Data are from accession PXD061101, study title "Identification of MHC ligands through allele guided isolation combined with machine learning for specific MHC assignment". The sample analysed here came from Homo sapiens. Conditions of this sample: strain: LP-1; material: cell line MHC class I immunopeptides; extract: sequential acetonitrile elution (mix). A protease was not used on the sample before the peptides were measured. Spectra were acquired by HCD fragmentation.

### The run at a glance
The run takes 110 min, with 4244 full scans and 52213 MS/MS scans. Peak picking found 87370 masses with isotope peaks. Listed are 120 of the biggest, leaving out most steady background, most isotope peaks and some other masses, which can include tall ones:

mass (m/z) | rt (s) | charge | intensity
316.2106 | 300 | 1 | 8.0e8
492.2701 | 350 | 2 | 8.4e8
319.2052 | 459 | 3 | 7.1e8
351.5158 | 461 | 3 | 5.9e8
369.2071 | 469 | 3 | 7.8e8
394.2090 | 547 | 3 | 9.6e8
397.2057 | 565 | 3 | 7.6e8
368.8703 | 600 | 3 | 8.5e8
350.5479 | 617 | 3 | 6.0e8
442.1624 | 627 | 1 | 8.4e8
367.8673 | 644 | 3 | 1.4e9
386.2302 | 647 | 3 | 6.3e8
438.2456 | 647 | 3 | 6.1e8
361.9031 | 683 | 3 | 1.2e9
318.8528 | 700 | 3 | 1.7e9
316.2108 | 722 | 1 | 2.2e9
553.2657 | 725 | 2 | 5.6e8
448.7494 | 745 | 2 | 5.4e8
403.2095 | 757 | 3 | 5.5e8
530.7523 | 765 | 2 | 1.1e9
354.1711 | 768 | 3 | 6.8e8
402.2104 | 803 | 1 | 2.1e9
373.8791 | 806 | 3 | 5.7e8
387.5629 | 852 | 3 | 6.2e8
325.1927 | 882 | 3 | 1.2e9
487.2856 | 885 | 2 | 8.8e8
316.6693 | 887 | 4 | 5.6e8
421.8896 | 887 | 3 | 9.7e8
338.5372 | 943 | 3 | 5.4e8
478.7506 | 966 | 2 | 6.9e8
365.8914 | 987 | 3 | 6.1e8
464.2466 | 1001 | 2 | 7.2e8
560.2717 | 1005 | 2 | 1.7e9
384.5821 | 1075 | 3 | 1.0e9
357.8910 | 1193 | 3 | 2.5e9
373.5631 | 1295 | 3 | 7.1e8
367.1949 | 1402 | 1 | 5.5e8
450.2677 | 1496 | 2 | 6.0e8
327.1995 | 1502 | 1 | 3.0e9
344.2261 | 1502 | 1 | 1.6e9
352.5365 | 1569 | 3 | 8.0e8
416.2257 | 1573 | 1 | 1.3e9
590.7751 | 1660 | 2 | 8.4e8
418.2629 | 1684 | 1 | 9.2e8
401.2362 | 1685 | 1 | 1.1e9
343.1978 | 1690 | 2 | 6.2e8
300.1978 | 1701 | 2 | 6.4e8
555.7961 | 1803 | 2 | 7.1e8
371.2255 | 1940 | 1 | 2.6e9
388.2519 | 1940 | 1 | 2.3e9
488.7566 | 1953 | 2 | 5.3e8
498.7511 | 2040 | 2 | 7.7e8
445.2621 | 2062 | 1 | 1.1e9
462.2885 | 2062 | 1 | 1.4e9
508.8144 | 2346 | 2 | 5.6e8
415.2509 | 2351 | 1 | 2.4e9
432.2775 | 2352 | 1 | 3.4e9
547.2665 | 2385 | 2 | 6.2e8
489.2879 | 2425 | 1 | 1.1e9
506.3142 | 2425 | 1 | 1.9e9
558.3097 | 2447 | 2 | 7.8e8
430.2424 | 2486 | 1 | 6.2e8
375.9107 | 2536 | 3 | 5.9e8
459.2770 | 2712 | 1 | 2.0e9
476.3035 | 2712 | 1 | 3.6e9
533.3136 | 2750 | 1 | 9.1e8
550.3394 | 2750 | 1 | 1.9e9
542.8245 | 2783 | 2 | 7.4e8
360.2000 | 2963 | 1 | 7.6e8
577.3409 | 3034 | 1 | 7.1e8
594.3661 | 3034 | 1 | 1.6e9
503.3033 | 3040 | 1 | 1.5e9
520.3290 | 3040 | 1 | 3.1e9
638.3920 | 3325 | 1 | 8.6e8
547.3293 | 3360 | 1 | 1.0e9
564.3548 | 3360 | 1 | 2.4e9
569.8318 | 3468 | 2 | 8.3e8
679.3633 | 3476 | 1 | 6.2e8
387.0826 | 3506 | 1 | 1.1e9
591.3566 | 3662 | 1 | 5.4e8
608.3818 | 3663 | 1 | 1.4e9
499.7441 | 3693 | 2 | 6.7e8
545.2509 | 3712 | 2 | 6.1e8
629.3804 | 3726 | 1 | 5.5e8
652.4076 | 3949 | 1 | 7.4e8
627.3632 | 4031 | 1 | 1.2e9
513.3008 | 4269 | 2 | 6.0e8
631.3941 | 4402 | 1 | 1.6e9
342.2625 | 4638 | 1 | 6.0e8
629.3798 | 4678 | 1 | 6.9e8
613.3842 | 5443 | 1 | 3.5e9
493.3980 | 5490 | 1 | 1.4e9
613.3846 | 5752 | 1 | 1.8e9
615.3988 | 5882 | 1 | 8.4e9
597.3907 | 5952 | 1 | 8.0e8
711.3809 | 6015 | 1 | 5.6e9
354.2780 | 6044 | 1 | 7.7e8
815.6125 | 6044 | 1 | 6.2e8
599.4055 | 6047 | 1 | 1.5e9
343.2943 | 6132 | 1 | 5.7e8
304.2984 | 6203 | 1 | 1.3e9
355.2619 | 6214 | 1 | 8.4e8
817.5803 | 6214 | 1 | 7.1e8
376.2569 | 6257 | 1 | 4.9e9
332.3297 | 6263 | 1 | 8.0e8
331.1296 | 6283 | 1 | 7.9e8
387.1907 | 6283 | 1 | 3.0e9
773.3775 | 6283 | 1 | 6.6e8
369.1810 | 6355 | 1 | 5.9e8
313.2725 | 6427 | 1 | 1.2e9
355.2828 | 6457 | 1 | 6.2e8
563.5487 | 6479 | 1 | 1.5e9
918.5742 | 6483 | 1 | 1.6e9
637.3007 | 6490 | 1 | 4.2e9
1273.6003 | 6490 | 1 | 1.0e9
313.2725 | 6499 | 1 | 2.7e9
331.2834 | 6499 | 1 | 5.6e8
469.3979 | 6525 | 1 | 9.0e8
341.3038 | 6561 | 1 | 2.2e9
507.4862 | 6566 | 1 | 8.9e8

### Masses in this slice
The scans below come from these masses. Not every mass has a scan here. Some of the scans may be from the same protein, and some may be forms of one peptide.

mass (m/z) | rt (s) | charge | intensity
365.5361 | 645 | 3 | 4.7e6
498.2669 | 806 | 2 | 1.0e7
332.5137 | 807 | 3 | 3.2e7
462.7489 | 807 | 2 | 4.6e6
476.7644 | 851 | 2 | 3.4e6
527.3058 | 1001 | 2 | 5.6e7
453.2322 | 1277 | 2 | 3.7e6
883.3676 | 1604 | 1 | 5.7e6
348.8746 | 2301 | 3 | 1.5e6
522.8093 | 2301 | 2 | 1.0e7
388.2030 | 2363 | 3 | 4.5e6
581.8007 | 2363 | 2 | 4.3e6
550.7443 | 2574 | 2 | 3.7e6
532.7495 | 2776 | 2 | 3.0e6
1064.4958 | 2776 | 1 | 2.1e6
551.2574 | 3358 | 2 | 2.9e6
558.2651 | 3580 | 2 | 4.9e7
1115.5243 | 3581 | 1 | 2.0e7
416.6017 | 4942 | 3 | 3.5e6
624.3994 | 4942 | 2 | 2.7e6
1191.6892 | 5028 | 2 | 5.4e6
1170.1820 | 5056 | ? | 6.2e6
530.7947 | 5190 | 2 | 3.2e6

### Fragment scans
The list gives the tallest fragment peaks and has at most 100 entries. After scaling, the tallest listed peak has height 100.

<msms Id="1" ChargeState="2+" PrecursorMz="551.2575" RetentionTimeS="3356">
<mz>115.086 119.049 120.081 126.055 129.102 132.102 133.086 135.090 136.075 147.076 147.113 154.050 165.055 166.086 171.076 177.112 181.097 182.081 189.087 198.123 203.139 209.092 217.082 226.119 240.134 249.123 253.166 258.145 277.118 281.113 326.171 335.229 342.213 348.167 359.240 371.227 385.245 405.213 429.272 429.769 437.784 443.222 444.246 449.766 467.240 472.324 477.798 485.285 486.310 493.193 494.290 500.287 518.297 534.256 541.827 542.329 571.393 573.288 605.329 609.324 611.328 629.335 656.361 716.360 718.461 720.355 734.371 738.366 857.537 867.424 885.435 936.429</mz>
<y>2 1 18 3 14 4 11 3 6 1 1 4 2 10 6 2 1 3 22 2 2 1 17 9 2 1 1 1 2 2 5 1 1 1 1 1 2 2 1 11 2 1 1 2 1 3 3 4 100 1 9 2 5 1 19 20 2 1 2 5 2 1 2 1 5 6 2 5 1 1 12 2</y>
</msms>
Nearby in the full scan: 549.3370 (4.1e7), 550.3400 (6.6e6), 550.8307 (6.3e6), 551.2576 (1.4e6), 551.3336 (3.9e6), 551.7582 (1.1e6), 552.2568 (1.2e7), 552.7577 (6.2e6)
Peptide: SEFEKLSDF, 99%
Source protein: FACT complex subunit SSRP1 (SSRP1, Q08945)
Peak identities: y1 166.086, y2 281.113, y5 609.324, y6 738.366, y7 885.435, y7++ 443.222, b2 217.082, b4 493.193, b6 734.371, b8 936.429, y6-H2O 720.355, y7-H2O 867.424, b6-H2O 716.360, a2 189.087, EKL internal 371.227, FEK internal 405.213, KLSD internal 444.246, FEKL internal 518.297, EFEK internal 534.256, imm F 120.081

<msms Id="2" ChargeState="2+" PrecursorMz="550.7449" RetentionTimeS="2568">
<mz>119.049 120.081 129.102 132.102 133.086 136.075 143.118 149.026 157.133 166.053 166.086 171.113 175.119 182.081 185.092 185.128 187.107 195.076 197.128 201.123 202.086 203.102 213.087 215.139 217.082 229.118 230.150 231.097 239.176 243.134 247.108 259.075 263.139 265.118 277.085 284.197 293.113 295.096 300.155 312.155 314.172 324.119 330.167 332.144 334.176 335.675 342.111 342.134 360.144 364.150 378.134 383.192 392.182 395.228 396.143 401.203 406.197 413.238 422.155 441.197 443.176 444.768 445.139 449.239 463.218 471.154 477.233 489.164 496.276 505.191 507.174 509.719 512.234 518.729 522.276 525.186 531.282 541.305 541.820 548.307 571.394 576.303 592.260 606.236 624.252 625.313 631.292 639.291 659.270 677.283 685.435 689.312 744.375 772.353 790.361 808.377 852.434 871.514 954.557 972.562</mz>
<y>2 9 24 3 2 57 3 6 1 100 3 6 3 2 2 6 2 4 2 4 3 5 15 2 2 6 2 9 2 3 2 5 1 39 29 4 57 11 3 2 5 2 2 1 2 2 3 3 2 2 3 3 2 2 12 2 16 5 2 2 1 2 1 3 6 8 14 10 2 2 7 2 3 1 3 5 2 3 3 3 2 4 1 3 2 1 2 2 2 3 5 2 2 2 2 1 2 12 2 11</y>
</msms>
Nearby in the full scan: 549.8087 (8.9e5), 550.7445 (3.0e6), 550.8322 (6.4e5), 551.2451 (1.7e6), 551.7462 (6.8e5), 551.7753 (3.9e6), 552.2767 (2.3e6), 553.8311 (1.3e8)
Peptide: YEIAVETEM[Oxidation], 99%
Source protein: Replication factor C subunit 1 (RFC1, P35251)
Peak identities: y1 166.053, y2 295.096, y3 396.143, y4 525.186, y5 624.252, y7 808.377, b2 293.113, b3 406.197, b4 477.233, b5 576.303, y2-CH4SO 231.097, y2-H2O 277.085, y3-CH4SO 332.144, y3-H2O 378.134, y4-H2O 507.174, y6-CH4SO 631.292, y6-H2O 677.283, y7-CH4SO 744.375, y7-H2O 790.361, a2 265.118, a4 449.239, a5 548.307, AV-CO internal 143.118, IA-CO internal 157.133, AV internal 171.113, IA internal 185.128, VE-CO internal 201.123, EI-CO internal 215.139, VE internal 229.118, EI internal 243.134, IAV internal 284.197, AVE internal 300.155, VET-H2O internal 312.155, EIA internal 314.172, VET internal 330.167, AVET internal 401.203, EIAV internal 413.238, imm Y 136.075

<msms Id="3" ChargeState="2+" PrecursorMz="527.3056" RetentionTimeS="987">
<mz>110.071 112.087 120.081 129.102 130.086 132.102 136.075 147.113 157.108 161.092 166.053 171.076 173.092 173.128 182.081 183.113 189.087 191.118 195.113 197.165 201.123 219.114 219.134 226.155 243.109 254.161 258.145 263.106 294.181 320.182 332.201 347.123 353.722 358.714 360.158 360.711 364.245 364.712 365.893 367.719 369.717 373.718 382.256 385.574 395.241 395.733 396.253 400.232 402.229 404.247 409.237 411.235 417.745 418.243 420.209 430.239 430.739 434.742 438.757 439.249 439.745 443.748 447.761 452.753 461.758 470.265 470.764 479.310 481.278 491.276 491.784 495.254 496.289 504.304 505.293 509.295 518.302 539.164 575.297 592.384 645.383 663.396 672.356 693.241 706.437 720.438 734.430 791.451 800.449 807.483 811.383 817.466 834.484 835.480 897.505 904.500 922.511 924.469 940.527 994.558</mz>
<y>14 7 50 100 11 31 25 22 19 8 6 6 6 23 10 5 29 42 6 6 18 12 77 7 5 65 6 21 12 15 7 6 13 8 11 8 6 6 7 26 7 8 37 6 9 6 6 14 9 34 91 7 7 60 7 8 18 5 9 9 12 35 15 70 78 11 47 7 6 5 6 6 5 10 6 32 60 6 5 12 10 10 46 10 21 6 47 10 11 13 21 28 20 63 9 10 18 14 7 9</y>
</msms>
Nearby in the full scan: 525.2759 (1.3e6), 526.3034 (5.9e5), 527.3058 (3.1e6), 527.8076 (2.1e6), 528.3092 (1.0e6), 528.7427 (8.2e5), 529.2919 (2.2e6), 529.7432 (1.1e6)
Peptide: RPKPPSATSI, 99%
Source protein: Pre-mRNA-processing factor 19 (PRPF19, Q9UMS4)
Peak identities: y1 132.102, y2 219.134, y3 320.182, y7 672.356, y8 800.449, y9 897.505, b2 254.161, b3 382.256, b4 479.310, b6 663.396, b6++ 332.201, b7 734.430, b7++ 367.719, b8 835.480, b8++ 418.243, b9 922.511, b9++ 461.758, y2-H2O 201.123, b3-H2O 364.245, b6-H2O 645.383, b7-H2O++ 358.714, b8-H2O 817.466, b8-H2O++ 409.237, b9-H2O 904.500, b9-H2O++ 452.753, a7 706.437, a8 807.483, parent-H2O++ 518.302, TS-CO internal 161.092, TS-H2O internal 171.076, AT internal 173.092, TS internal 189.087, PP internal 195.113, PK internal 226.155, imm R-NH3 112.087

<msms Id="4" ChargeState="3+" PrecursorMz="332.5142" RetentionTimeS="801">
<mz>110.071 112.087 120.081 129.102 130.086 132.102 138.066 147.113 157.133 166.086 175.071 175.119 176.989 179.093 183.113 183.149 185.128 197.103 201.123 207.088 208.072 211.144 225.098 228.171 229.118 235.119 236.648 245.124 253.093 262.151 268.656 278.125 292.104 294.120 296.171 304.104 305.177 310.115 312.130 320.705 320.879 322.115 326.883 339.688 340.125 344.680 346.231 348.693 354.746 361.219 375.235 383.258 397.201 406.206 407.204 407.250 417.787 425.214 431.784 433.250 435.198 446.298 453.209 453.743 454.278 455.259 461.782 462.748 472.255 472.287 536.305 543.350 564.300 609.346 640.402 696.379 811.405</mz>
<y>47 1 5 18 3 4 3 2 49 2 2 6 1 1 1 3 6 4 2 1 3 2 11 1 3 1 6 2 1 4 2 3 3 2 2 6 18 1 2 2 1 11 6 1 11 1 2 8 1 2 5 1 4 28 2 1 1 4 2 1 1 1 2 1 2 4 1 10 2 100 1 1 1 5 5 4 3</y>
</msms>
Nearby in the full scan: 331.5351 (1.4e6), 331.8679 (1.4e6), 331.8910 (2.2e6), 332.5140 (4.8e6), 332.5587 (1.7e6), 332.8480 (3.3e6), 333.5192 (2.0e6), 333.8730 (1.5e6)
Peptide: ALDSHPLSR, 99%
Source protein: Phospholipid-transporting ATPase ABCA7 (ABCA7, Q8IZY2)
Peak identities: y1 175.119, y2 262.151, y3 375.235, y4 472.287, y4++ 236.648, y5 609.346, y5++ 305.177, y6 696.379, y6++ 348.693, y7 811.405, y7++ 406.206, y8++ 462.748, b2 185.128, y2-NH3 245.124, y4-H2O 454.278, y4-NH3 455.259, y5-H2O++ 296.171, y6-H2O++ 339.688, y7-H2O++ 397.201, y8-H2O++ 453.743, a2 157.133, LS-H2O internal 183.113, PL-CO internal 183.149, SH-CO internal 197.103, LS internal 201.123, SH-H2O internal 207.088, PL internal 211.144, SH internal 225.098, LD internal 229.118, HP internal 235.119, DSH-H2O internal 322.115, DSH internal 340.125, LDSH internal 453.209, imm H 110.071, imm R-NH3 112.087

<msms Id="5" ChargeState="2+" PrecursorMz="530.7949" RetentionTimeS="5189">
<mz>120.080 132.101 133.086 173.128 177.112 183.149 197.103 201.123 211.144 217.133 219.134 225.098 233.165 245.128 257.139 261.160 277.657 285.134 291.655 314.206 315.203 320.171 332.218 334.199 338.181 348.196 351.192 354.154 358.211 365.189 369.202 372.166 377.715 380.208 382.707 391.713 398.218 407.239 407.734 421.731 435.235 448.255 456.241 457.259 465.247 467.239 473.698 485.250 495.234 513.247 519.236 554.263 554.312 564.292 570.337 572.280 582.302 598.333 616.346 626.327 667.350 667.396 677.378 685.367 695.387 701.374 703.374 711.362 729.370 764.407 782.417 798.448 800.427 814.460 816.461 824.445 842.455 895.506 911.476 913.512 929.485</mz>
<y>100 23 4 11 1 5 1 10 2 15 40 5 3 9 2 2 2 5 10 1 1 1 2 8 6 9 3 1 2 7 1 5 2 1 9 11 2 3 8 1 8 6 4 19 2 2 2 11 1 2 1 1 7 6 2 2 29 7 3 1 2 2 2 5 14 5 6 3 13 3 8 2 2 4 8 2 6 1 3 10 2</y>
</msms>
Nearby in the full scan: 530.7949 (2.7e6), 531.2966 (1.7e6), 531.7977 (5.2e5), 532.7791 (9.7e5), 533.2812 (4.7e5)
Peptide: FPLSHFLSL, 99%
Source protein: 26S proteasome non-ATPase regulatory subunit 1 (PSMD1, Q99460)
Peak identities: y1 132.101, y2 219.134, y3 332.218, y5 616.346, y6 703.374, y7 816.461, y8 913.512, y8++ 457.259, b2 245.128, b3 358.211, b5 582.302, b5++ 291.655, b6 729.370, b6++ 365.189, b7 842.455, b7++ 421.731, b8 929.485, b8++ 465.247, y2-H2O 201.123, y3-H2O 314.206, y5-H2O 598.333, y6-H2O 685.367, y7-H2O 798.448, y8-H2O 895.506, y8-H2O++ 448.255, b5-H2O 564.292, b6-H2O 711.362, b7-H2O 824.445, b8-H2O 911.476, b8-H2O++ 456.241, a2 217.133, a6 701.374, a7 814.460, PL-CO internal 183.149, SH-CO internal 197.103, PL internal 211.144, SH internal 225.098, FL-CO internal 233.165, HF-CO internal 257.139, FL internal 261.160, HF internal 285.134, LSH-H2O internal 320.171, LSH internal 338.181, SHF-H2O internal 354.154, SHF internal 372.166, HFL internal 398.218, PLSH internal 435.235, LSHF internal 485.250, PLSHFL internal 695.387, imm F 120.080

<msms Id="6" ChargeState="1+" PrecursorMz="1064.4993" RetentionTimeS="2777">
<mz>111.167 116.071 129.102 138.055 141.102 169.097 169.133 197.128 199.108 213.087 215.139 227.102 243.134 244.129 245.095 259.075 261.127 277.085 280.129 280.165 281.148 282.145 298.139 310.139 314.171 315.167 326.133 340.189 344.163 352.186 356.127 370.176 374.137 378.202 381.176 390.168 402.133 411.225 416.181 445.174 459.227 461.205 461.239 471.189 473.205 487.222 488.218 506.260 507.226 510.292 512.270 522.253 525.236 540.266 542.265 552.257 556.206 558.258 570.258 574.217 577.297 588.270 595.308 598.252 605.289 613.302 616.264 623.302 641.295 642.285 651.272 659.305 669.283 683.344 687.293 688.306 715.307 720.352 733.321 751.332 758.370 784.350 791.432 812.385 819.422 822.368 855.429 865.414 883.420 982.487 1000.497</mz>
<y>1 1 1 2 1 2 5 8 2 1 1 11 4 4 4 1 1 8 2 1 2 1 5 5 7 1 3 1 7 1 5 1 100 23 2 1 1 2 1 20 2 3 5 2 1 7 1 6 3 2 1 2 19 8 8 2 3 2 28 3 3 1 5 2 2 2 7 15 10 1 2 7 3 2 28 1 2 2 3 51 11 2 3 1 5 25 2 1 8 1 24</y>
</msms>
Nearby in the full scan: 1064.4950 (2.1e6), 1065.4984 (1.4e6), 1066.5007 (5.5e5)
Peptide: LEAPEM[Oxidation]PVY, 99%
Source protein: Dynein axonemal assembly factor 10 (DNAAF10, Q96MX6)
Peak identities: y2 281.148, y3 378.202, y4 525.236, y6 751.332, y7 822.368, b2 243.134, b3 314.171, b4 411.225, b5 540.266, b6 687.293, b7 784.350, b8 883.420, y4-CH4SO 461.239, y4-H2O 507.226, y6-H2O 733.321, y7-CH4SO 758.370, b5-H2O 522.253, b6-CH4SO 623.302, b6-H2O 669.283, b7-CH4SO 720.352, b8-CH4SO 819.422, b8-H2O 865.414, a2 215.139, a5 512.270, a6 659.305, a8 855.429, parent-CH4SO 1000.497, EAP-H2O internal 280.129, EAP internal 298.139, M[Oxidation]PV internal 344.163, PEM[Oxidation]-H2O internal 356.127, PEM[Oxidation] internal 374.137, APEM[Oxidation] internal 445.174, PEM[Oxidation]P internal 471.189, EM[Oxidation]PV internal 473.205, PEM[Oxidation]PV internal 570.258

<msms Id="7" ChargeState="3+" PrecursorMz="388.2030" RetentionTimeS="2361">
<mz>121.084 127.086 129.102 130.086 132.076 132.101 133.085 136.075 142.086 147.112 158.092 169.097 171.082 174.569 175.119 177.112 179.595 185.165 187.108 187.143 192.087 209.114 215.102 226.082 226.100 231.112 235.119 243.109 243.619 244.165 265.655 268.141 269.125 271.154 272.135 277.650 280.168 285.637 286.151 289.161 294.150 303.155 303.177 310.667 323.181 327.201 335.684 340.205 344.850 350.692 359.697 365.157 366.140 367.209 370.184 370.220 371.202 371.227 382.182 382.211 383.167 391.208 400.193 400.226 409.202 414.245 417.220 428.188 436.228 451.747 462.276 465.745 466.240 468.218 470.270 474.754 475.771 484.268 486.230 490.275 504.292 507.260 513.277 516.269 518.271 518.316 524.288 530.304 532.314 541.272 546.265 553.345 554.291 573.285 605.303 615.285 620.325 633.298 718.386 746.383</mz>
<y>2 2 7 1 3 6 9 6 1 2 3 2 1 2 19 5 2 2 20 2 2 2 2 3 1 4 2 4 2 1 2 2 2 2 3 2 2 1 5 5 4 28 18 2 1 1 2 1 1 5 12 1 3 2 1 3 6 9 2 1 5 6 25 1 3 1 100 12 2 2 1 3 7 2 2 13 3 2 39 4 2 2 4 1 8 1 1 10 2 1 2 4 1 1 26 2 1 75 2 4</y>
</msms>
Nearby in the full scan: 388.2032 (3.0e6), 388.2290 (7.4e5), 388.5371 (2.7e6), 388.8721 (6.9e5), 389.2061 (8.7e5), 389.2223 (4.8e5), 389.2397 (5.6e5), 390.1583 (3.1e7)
Peptide: DVRDFINQR, 99%
Source protein: Cadherin-6 (CDH6, P55285)
Peak identities: y1 175.119, y2 303.177, y3 417.220, y3++ 209.114, y4 530.304, y4++ 265.655, y7++ 474.754, y8++ 524.288, b2 215.102, b3 371.202, b4 486.230, b4++ 243.619, b5 633.298, b6 746.383, y1-NH3 158.092, y2-NH3 286.151, y3-NH3 400.193, y4-NH3 513.277, y7-H2O++ 465.745, y7-NH3++ 466.240, b4-H2O 468.218, b5-H2O 615.285, a2 187.108, a5 605.303, a6 718.386, NQ internal 243.109, RD internal 272.135, VRDF internal 518.271

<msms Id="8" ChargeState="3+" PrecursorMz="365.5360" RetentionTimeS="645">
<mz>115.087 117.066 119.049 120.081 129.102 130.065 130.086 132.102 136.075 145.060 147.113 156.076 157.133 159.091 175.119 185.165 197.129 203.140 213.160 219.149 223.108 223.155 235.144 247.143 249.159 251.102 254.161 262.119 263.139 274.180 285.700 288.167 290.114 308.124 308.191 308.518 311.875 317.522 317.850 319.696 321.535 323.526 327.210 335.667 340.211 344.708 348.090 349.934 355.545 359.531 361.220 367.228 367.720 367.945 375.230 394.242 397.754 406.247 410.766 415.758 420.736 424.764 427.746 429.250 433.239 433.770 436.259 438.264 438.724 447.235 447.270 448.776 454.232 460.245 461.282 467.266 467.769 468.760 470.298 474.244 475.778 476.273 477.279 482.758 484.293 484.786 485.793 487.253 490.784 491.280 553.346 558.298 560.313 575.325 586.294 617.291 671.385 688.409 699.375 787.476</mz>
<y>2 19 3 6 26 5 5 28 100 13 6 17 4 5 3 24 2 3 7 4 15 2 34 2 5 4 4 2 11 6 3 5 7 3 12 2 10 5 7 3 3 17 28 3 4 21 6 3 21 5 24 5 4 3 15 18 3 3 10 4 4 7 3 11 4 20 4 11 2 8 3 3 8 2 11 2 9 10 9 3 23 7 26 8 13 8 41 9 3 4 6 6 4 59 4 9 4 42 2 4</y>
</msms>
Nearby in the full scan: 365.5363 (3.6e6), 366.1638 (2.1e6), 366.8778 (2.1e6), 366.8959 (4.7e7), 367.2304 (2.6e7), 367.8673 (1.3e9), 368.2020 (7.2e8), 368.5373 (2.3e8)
Peptide: GSYVINGRTK, 99%
Source protein: Prolyl hydroxylase EGLN2 (EGLN2, Q96KS0)
Peak identities: y1 147.113, y4 461.282, y5 575.325, y5++ 288.167, y6 688.409, y6++ 344.708, y7 787.476, y7++ 394.242, y8++ 475.778, b2 145.060, b3 308.124, y1-H2O 129.102, y1-NH3 130.086, y5-NH3 558.298, y6-NH3 671.385, b3-H2O 290.114, b6-NH3 617.291, a2 117.066, parent-H2O+++ 359.531, imm Y 136.075

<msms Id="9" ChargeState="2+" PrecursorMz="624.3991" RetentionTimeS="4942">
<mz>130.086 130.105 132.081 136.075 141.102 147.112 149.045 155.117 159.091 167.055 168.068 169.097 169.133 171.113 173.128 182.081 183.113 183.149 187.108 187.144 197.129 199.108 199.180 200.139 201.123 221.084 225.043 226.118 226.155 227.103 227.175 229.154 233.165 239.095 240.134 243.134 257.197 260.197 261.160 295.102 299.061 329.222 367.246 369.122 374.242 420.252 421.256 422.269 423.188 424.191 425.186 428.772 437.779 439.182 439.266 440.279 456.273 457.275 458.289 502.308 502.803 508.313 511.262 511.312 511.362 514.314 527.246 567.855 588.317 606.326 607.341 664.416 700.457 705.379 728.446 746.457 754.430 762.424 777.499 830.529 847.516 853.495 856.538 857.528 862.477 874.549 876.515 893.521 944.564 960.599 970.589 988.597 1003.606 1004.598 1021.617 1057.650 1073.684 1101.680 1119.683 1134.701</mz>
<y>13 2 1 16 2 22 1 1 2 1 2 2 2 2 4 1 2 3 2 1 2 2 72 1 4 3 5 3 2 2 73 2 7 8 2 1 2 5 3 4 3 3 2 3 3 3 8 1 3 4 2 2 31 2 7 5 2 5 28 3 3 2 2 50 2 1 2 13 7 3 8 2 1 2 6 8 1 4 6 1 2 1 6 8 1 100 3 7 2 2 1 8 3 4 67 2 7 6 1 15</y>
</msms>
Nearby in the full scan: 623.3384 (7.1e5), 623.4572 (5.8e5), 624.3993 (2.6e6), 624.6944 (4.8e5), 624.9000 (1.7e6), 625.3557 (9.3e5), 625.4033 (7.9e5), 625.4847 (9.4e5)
Peptide: ILFPLRFTLK, 99%
Source protein: TELO2-interacting protein 1 homolog (TTI1, O43156)
Peak identities: y1 147.112, y2 260.197, y4 508.313, y5 664.416, y6 777.499, y7 874.549, y7++ 437.779, y8 1021.617, y8++ 511.312, y9 1134.701, y9++ 567.855, b2 227.175, b3 374.242, b8 988.597, b9 1101.680, y1-NH3 130.086, y7-H2O 856.538, y7-NH3 857.528, y7-H2O++ 428.772, y8-H2O 1003.606, y8-NH3 1004.598, y8-H2O++ 502.308, y8-NH3++ 502.803, b8-H2O 970.589, a2 199.180, a8 960.599, a9 1073.684, LF-CO internal 233.165, LF internal 261.160, PLR internal 367.246, FPLR internal 514.314, PLRFTL internal 728.446

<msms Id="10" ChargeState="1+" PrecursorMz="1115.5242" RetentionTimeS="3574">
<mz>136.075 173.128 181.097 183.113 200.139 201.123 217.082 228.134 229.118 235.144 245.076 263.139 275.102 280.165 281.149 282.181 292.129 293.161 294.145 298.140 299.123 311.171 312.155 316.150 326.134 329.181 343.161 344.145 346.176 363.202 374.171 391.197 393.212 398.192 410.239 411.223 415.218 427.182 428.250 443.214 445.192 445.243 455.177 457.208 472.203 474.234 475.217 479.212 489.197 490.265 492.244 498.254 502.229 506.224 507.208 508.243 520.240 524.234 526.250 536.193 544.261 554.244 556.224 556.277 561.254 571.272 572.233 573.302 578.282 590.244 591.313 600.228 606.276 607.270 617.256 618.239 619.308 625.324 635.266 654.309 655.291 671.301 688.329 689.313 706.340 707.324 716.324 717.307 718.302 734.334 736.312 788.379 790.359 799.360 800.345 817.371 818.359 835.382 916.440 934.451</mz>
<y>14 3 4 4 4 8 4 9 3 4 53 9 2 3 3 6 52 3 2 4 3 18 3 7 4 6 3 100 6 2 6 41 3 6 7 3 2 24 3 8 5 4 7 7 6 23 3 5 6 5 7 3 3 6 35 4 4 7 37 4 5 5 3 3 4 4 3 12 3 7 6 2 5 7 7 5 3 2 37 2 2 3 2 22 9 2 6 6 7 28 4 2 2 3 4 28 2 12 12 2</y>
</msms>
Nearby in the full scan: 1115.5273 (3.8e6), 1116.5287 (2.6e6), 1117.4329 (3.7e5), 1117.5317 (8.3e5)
Peptide: DEVYQVTVY, 99%
Source protein: E3 ubiquitin-protein ligase Mdm2 (MDM2, Q00987)
Peak identities: y2 281.149, b2 245.076, b3 344.145, b4 507.208, b5 635.266, b6 734.334, b7 835.382, b8 934.451, y2-H2O 263.139, y5-H2O 591.313, b4-H2O 489.197, b5-H2O 617.256, b5-NH3 618.239, b6-H2O 716.324, b6-NH3 717.307, b7-H2O 817.371, b7-NH3 818.359, b8-H2O 916.440, a2 217.082, a3 316.150, a4 479.212, a5 607.270, a6 706.340, VT-CO internal 173.128, VT-H2O internal 183.113, QV-CO internal 200.139, VT internal 201.123, QV internal 228.134, EV internal 229.118, YQ internal 292.129, QVT-H2O internal 311.171, QVT internal 329.181, VYQ internal 391.197, QVTV internal 428.250, VYQV internal 490.265, YQVT internal 492.244, EVYQ internal 520.240, imm Y 136.075

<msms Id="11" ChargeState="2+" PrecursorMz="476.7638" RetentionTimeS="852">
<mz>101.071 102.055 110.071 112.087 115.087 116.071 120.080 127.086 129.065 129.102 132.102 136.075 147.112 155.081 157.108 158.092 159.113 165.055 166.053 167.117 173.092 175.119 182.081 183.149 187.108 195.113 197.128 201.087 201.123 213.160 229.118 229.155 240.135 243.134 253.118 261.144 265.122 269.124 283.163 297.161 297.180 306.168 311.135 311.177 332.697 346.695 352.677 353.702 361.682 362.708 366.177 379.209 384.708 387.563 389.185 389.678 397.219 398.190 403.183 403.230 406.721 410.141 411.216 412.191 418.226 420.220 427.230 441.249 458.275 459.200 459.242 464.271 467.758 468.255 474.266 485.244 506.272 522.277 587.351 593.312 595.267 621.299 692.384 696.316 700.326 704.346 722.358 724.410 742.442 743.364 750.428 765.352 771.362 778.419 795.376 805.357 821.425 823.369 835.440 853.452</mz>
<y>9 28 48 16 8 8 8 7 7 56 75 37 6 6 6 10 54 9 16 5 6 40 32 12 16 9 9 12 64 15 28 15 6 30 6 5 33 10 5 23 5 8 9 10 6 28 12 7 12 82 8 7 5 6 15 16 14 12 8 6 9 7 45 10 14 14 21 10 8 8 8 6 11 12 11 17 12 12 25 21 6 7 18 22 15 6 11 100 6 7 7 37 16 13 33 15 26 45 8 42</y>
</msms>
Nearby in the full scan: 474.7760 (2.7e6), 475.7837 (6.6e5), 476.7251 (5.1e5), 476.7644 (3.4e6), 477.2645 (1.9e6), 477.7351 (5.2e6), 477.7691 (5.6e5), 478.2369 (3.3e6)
Peptide: VEHRVAEL, 99%
Source protein: TELO2-interacting protein 1 homolog (TTI1, O43156)
Peak identities: y1 132.102, y2 261.144, y5 587.351, y6 724.410, y6++ 362.708, y7 853.452, y7++ 427.230, b2 229.118, b3 366.177, b4 522.277, b5++ 311.177, b6 692.384, b6++ 346.695, b7 821.425, b7++ 411.216, y2-H2O 243.134, y6-H2O++ 353.702, y7-H2O 835.440, y7-H2O++ 418.226, a2 201.123, parent-H2O++ 467.758, parent-NH3++ 468.255, HRVA internal 464.271, imm E 102.055, imm H 110.071, imm R-NH3 112.087

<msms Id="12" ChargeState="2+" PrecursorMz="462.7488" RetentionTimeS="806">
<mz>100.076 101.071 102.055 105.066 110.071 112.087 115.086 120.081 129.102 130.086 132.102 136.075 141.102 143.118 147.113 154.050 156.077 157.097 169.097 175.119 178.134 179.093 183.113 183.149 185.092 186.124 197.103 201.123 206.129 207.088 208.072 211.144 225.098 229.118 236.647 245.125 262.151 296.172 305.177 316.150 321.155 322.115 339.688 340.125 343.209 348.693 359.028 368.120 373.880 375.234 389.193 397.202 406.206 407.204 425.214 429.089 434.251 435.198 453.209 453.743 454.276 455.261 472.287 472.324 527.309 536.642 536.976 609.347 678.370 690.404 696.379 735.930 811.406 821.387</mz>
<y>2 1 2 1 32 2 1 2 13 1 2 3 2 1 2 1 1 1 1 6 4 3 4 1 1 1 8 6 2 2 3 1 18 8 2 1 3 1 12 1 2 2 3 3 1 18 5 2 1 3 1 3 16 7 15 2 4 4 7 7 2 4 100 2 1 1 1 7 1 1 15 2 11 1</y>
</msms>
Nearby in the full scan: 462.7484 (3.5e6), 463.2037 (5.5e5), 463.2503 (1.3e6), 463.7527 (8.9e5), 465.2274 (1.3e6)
Against scan 4, the neutral mass is about 71.04 Da lighter. Shared peaks include that scan's y4, y4++, y5, y5++, y6, y6++, y7 and y7++.
Peptide: LDSHPLSR, 99%
Source protein: Phospholipid-transporting ATPase ABCA7 (ABCA7, Q8IZY2)
Peak identities: y1 175.119, y2 262.151, y3 375.234, y4 472.287, y4++ 236.647, y5 609.347, y5++ 305.177, y6 696.379, y6++ 348.693, y7 811.406, y7++ 406.206, b2 229.118, b3 316.150, b4 453.209, y2-NH3 245.125, y4-H2O 454.276, y4-NH3 455.261, y5-H2O++ 296.172, y6-H2O 678.370, y6-H2O++ 339.688, y7-H2O++ 397.202, b4-H2O 435.198, a2 201.123, a4 425.214, parent-H2O++ 453.743, PL-CO internal 183.149, SH-CO internal 197.103, SH-H2O internal 207.088, PL internal 211.144, SH internal 225.098, DSH-H2O internal 322.115, DSH internal 340.125, imm H 110.071, imm R-NH3 112.087

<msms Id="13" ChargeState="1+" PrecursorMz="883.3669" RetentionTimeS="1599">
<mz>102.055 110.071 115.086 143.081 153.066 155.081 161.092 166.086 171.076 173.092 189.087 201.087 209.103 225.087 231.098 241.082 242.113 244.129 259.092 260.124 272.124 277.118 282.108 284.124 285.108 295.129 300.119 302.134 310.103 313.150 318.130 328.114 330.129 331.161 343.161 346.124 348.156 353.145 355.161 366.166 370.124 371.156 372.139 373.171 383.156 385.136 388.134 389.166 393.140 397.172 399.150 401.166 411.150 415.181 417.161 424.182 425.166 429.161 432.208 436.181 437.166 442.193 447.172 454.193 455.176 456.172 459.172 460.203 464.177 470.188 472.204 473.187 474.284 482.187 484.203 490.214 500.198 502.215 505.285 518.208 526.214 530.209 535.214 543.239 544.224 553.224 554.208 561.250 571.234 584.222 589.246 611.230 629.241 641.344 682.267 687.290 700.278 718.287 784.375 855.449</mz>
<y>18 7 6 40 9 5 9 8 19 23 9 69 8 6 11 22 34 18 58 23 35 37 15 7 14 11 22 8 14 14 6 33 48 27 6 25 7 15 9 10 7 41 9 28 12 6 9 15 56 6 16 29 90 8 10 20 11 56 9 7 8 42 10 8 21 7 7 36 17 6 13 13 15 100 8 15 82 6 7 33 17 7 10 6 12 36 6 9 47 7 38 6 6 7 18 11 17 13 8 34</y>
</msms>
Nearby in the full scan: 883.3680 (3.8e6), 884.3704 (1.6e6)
Peptide: EESTAAEF, 99%
Source protein: Stromal interaction molecule 1 (STIM1, Q13586)
Peak identities: y1 166.086, y2 295.129, y3 366.166, b2 259.092, b3 346.124, b4 447.172, b5 518.208, b6 589.246, b7 718.287, y2-H2O 277.118, y3-H2O 348.156, b4-H2O 429.161, b5-H2O 500.198, b6-H2O 571.234, b7-H2O 700.278, a1 102.055, a2 231.098, a3 318.130, a5 490.214, a6 561.250, STA-H2O internal 242.113, TAA internal 244.129, STA internal 260.124, AAE internal 272.124, STAA internal 331.161, TAAE internal 373.171, ESTA internal 389.166

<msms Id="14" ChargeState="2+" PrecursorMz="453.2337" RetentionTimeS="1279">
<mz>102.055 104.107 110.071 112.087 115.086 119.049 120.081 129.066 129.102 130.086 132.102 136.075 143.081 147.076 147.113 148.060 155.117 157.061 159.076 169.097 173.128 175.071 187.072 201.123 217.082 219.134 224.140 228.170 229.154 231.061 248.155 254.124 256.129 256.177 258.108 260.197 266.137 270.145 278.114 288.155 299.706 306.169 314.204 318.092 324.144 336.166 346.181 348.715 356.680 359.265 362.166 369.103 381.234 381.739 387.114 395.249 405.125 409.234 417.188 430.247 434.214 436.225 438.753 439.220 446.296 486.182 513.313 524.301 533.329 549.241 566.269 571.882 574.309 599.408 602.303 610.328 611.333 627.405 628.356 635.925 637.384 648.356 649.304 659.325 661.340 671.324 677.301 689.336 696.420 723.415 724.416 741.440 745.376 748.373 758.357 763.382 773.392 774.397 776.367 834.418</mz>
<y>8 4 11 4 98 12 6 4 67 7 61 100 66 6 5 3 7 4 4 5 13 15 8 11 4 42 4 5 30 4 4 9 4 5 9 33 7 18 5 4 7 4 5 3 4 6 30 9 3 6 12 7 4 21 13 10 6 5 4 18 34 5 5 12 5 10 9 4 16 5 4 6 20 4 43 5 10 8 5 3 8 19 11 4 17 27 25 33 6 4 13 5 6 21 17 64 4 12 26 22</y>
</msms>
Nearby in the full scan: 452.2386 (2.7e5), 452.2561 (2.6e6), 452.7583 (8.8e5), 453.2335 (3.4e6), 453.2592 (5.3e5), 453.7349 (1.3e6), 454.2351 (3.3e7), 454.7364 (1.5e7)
Peptide: AADDSSVKL, 99%
Source protein: Pre-mRNA-processing factor 19 (PRPF19, Q9UMS4)
Peak identities: y1 132.102, y2 260.197, y3 359.265, y4 446.296, y5 533.329, y6 648.356, y7 763.382, y8 834.418, b2 143.081, b3 258.108, y7-H2O 745.376, a2 115.086, DDS internal 318.092, DDSS internal 405.125

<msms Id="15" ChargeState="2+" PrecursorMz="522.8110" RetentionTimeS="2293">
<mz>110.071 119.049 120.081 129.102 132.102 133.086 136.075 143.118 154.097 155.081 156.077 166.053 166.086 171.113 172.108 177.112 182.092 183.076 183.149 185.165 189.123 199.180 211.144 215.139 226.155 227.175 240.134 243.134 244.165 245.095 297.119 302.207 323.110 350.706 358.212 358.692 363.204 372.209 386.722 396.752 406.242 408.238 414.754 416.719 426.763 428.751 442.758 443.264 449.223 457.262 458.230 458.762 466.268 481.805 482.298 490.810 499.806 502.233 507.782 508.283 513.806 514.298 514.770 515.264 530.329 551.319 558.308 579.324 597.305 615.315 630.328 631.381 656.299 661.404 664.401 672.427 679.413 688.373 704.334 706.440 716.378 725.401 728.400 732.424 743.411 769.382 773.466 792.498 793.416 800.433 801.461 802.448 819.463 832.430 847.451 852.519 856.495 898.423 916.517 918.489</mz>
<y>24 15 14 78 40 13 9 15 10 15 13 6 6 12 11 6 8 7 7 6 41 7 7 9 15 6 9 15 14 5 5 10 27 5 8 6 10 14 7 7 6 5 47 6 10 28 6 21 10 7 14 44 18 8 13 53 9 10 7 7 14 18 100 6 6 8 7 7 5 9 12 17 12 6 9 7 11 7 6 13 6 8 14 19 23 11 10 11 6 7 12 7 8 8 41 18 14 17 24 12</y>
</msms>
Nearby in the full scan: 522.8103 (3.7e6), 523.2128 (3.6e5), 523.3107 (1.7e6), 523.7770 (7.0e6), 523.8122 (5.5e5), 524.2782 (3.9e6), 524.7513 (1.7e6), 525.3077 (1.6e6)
Peptide: KPM[Oxidation]EKLLGL, 99%
Source protein: Small ribosomal subunit protein bS16m (MRPS16, Q9Y3D3)
Peak identities: y1 132.102, y2 189.123, y3 302.207, y6 672.427, y7 819.463, y8 916.517, y8++ 458.762, b2 226.155, b4 502.233, b5 630.328, b6 743.411, b6++ 372.209, b7 856.495, b7++ 428.751, b8++ 457.262, y2-H2O 171.113, y7-H2O 801.461, y8-CH4SO 852.519, y8-CH4SO++ 426.763, b6-CH4SO 679.413, b6-H2O 725.401, b6-H2O++ 363.204, b7-CH4SO 792.498, parent-CH4SO++ 490.810, parent-H2O++ 513.806, parent-NH3++ 514.298, PM[Oxidation]EKL internal 615.315, PM[Oxidation]EKLL internal 728.400

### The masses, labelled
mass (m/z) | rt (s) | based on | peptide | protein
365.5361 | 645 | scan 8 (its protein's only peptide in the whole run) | GSYVINGRTK | EGLN2 (rests on one peptide)
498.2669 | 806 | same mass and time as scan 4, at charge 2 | ALDSHPLSR | ABCA7
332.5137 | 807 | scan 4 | ALDSHPLSR | ABCA7
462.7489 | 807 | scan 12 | LDSHPLSR | ABCA7
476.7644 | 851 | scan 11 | VEHRVAEL | TTI1
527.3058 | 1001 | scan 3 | RPKPPSATSI | PRPF19
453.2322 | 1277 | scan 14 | AADDSSVKL | PRPF19
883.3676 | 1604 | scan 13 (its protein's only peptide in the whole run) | EESTAAEF | STIM1 (rests on one peptide)
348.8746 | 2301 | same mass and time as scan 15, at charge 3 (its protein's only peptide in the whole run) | KPM[Oxidation]EKLLGL | MRPS16 (rests on one peptide)
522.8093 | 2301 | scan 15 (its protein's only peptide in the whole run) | KPM[Oxidation]EKLLGL | MRPS16 (rests on one peptide)
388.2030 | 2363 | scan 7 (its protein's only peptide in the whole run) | DVRDFINQR | CDH6 (rests on one peptide)
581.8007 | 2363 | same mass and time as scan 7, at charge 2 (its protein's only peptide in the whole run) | DVRDFINQR | CDH6 (rests on one peptide)
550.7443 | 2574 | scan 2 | YEIAVETEM[Oxidation] | RFC1
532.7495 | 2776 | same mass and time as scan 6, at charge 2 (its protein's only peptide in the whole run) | LEAPEM[Oxidation]PVY | DNAAF10 (rests on one peptide)
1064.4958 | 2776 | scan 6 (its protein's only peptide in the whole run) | LEAPEM[Oxidation]PVY | DNAAF10 (rests on one peptide)
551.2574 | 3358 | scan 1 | SEFEKLSDF | SSRP1
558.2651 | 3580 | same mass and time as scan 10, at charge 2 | DEVYQVTVY | MDM2
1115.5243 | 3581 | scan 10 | DEVYQVTVY | MDM2
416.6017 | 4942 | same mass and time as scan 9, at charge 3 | ILFPLRFTLK | TTI1
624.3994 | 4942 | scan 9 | ILFPLRFTLK | TTI1
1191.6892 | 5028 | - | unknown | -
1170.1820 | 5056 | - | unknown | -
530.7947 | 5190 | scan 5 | FPLSHFLSL | PSMD1

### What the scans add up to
- Scans 3 and 14: 2 peptides of Pre-mRNA-processing factor 19 (PRPF19, Q9UMS4). These scans cover residues 62-71 and 410-418 of its 504 residues.
- Scans 4 and 12: 2 peptides of Phospholipid-transporting ATPase ABCA7 (ABCA7, Q8IZY2). These scans cover residues 273-281 of its 2146 residues.
- Scans 9 and 11: 2 peptides of TELO2-interacting protein 1 homolog (TTI1, O43156). These scans cover residues 52-61 and 264-271 of its 1089 residues.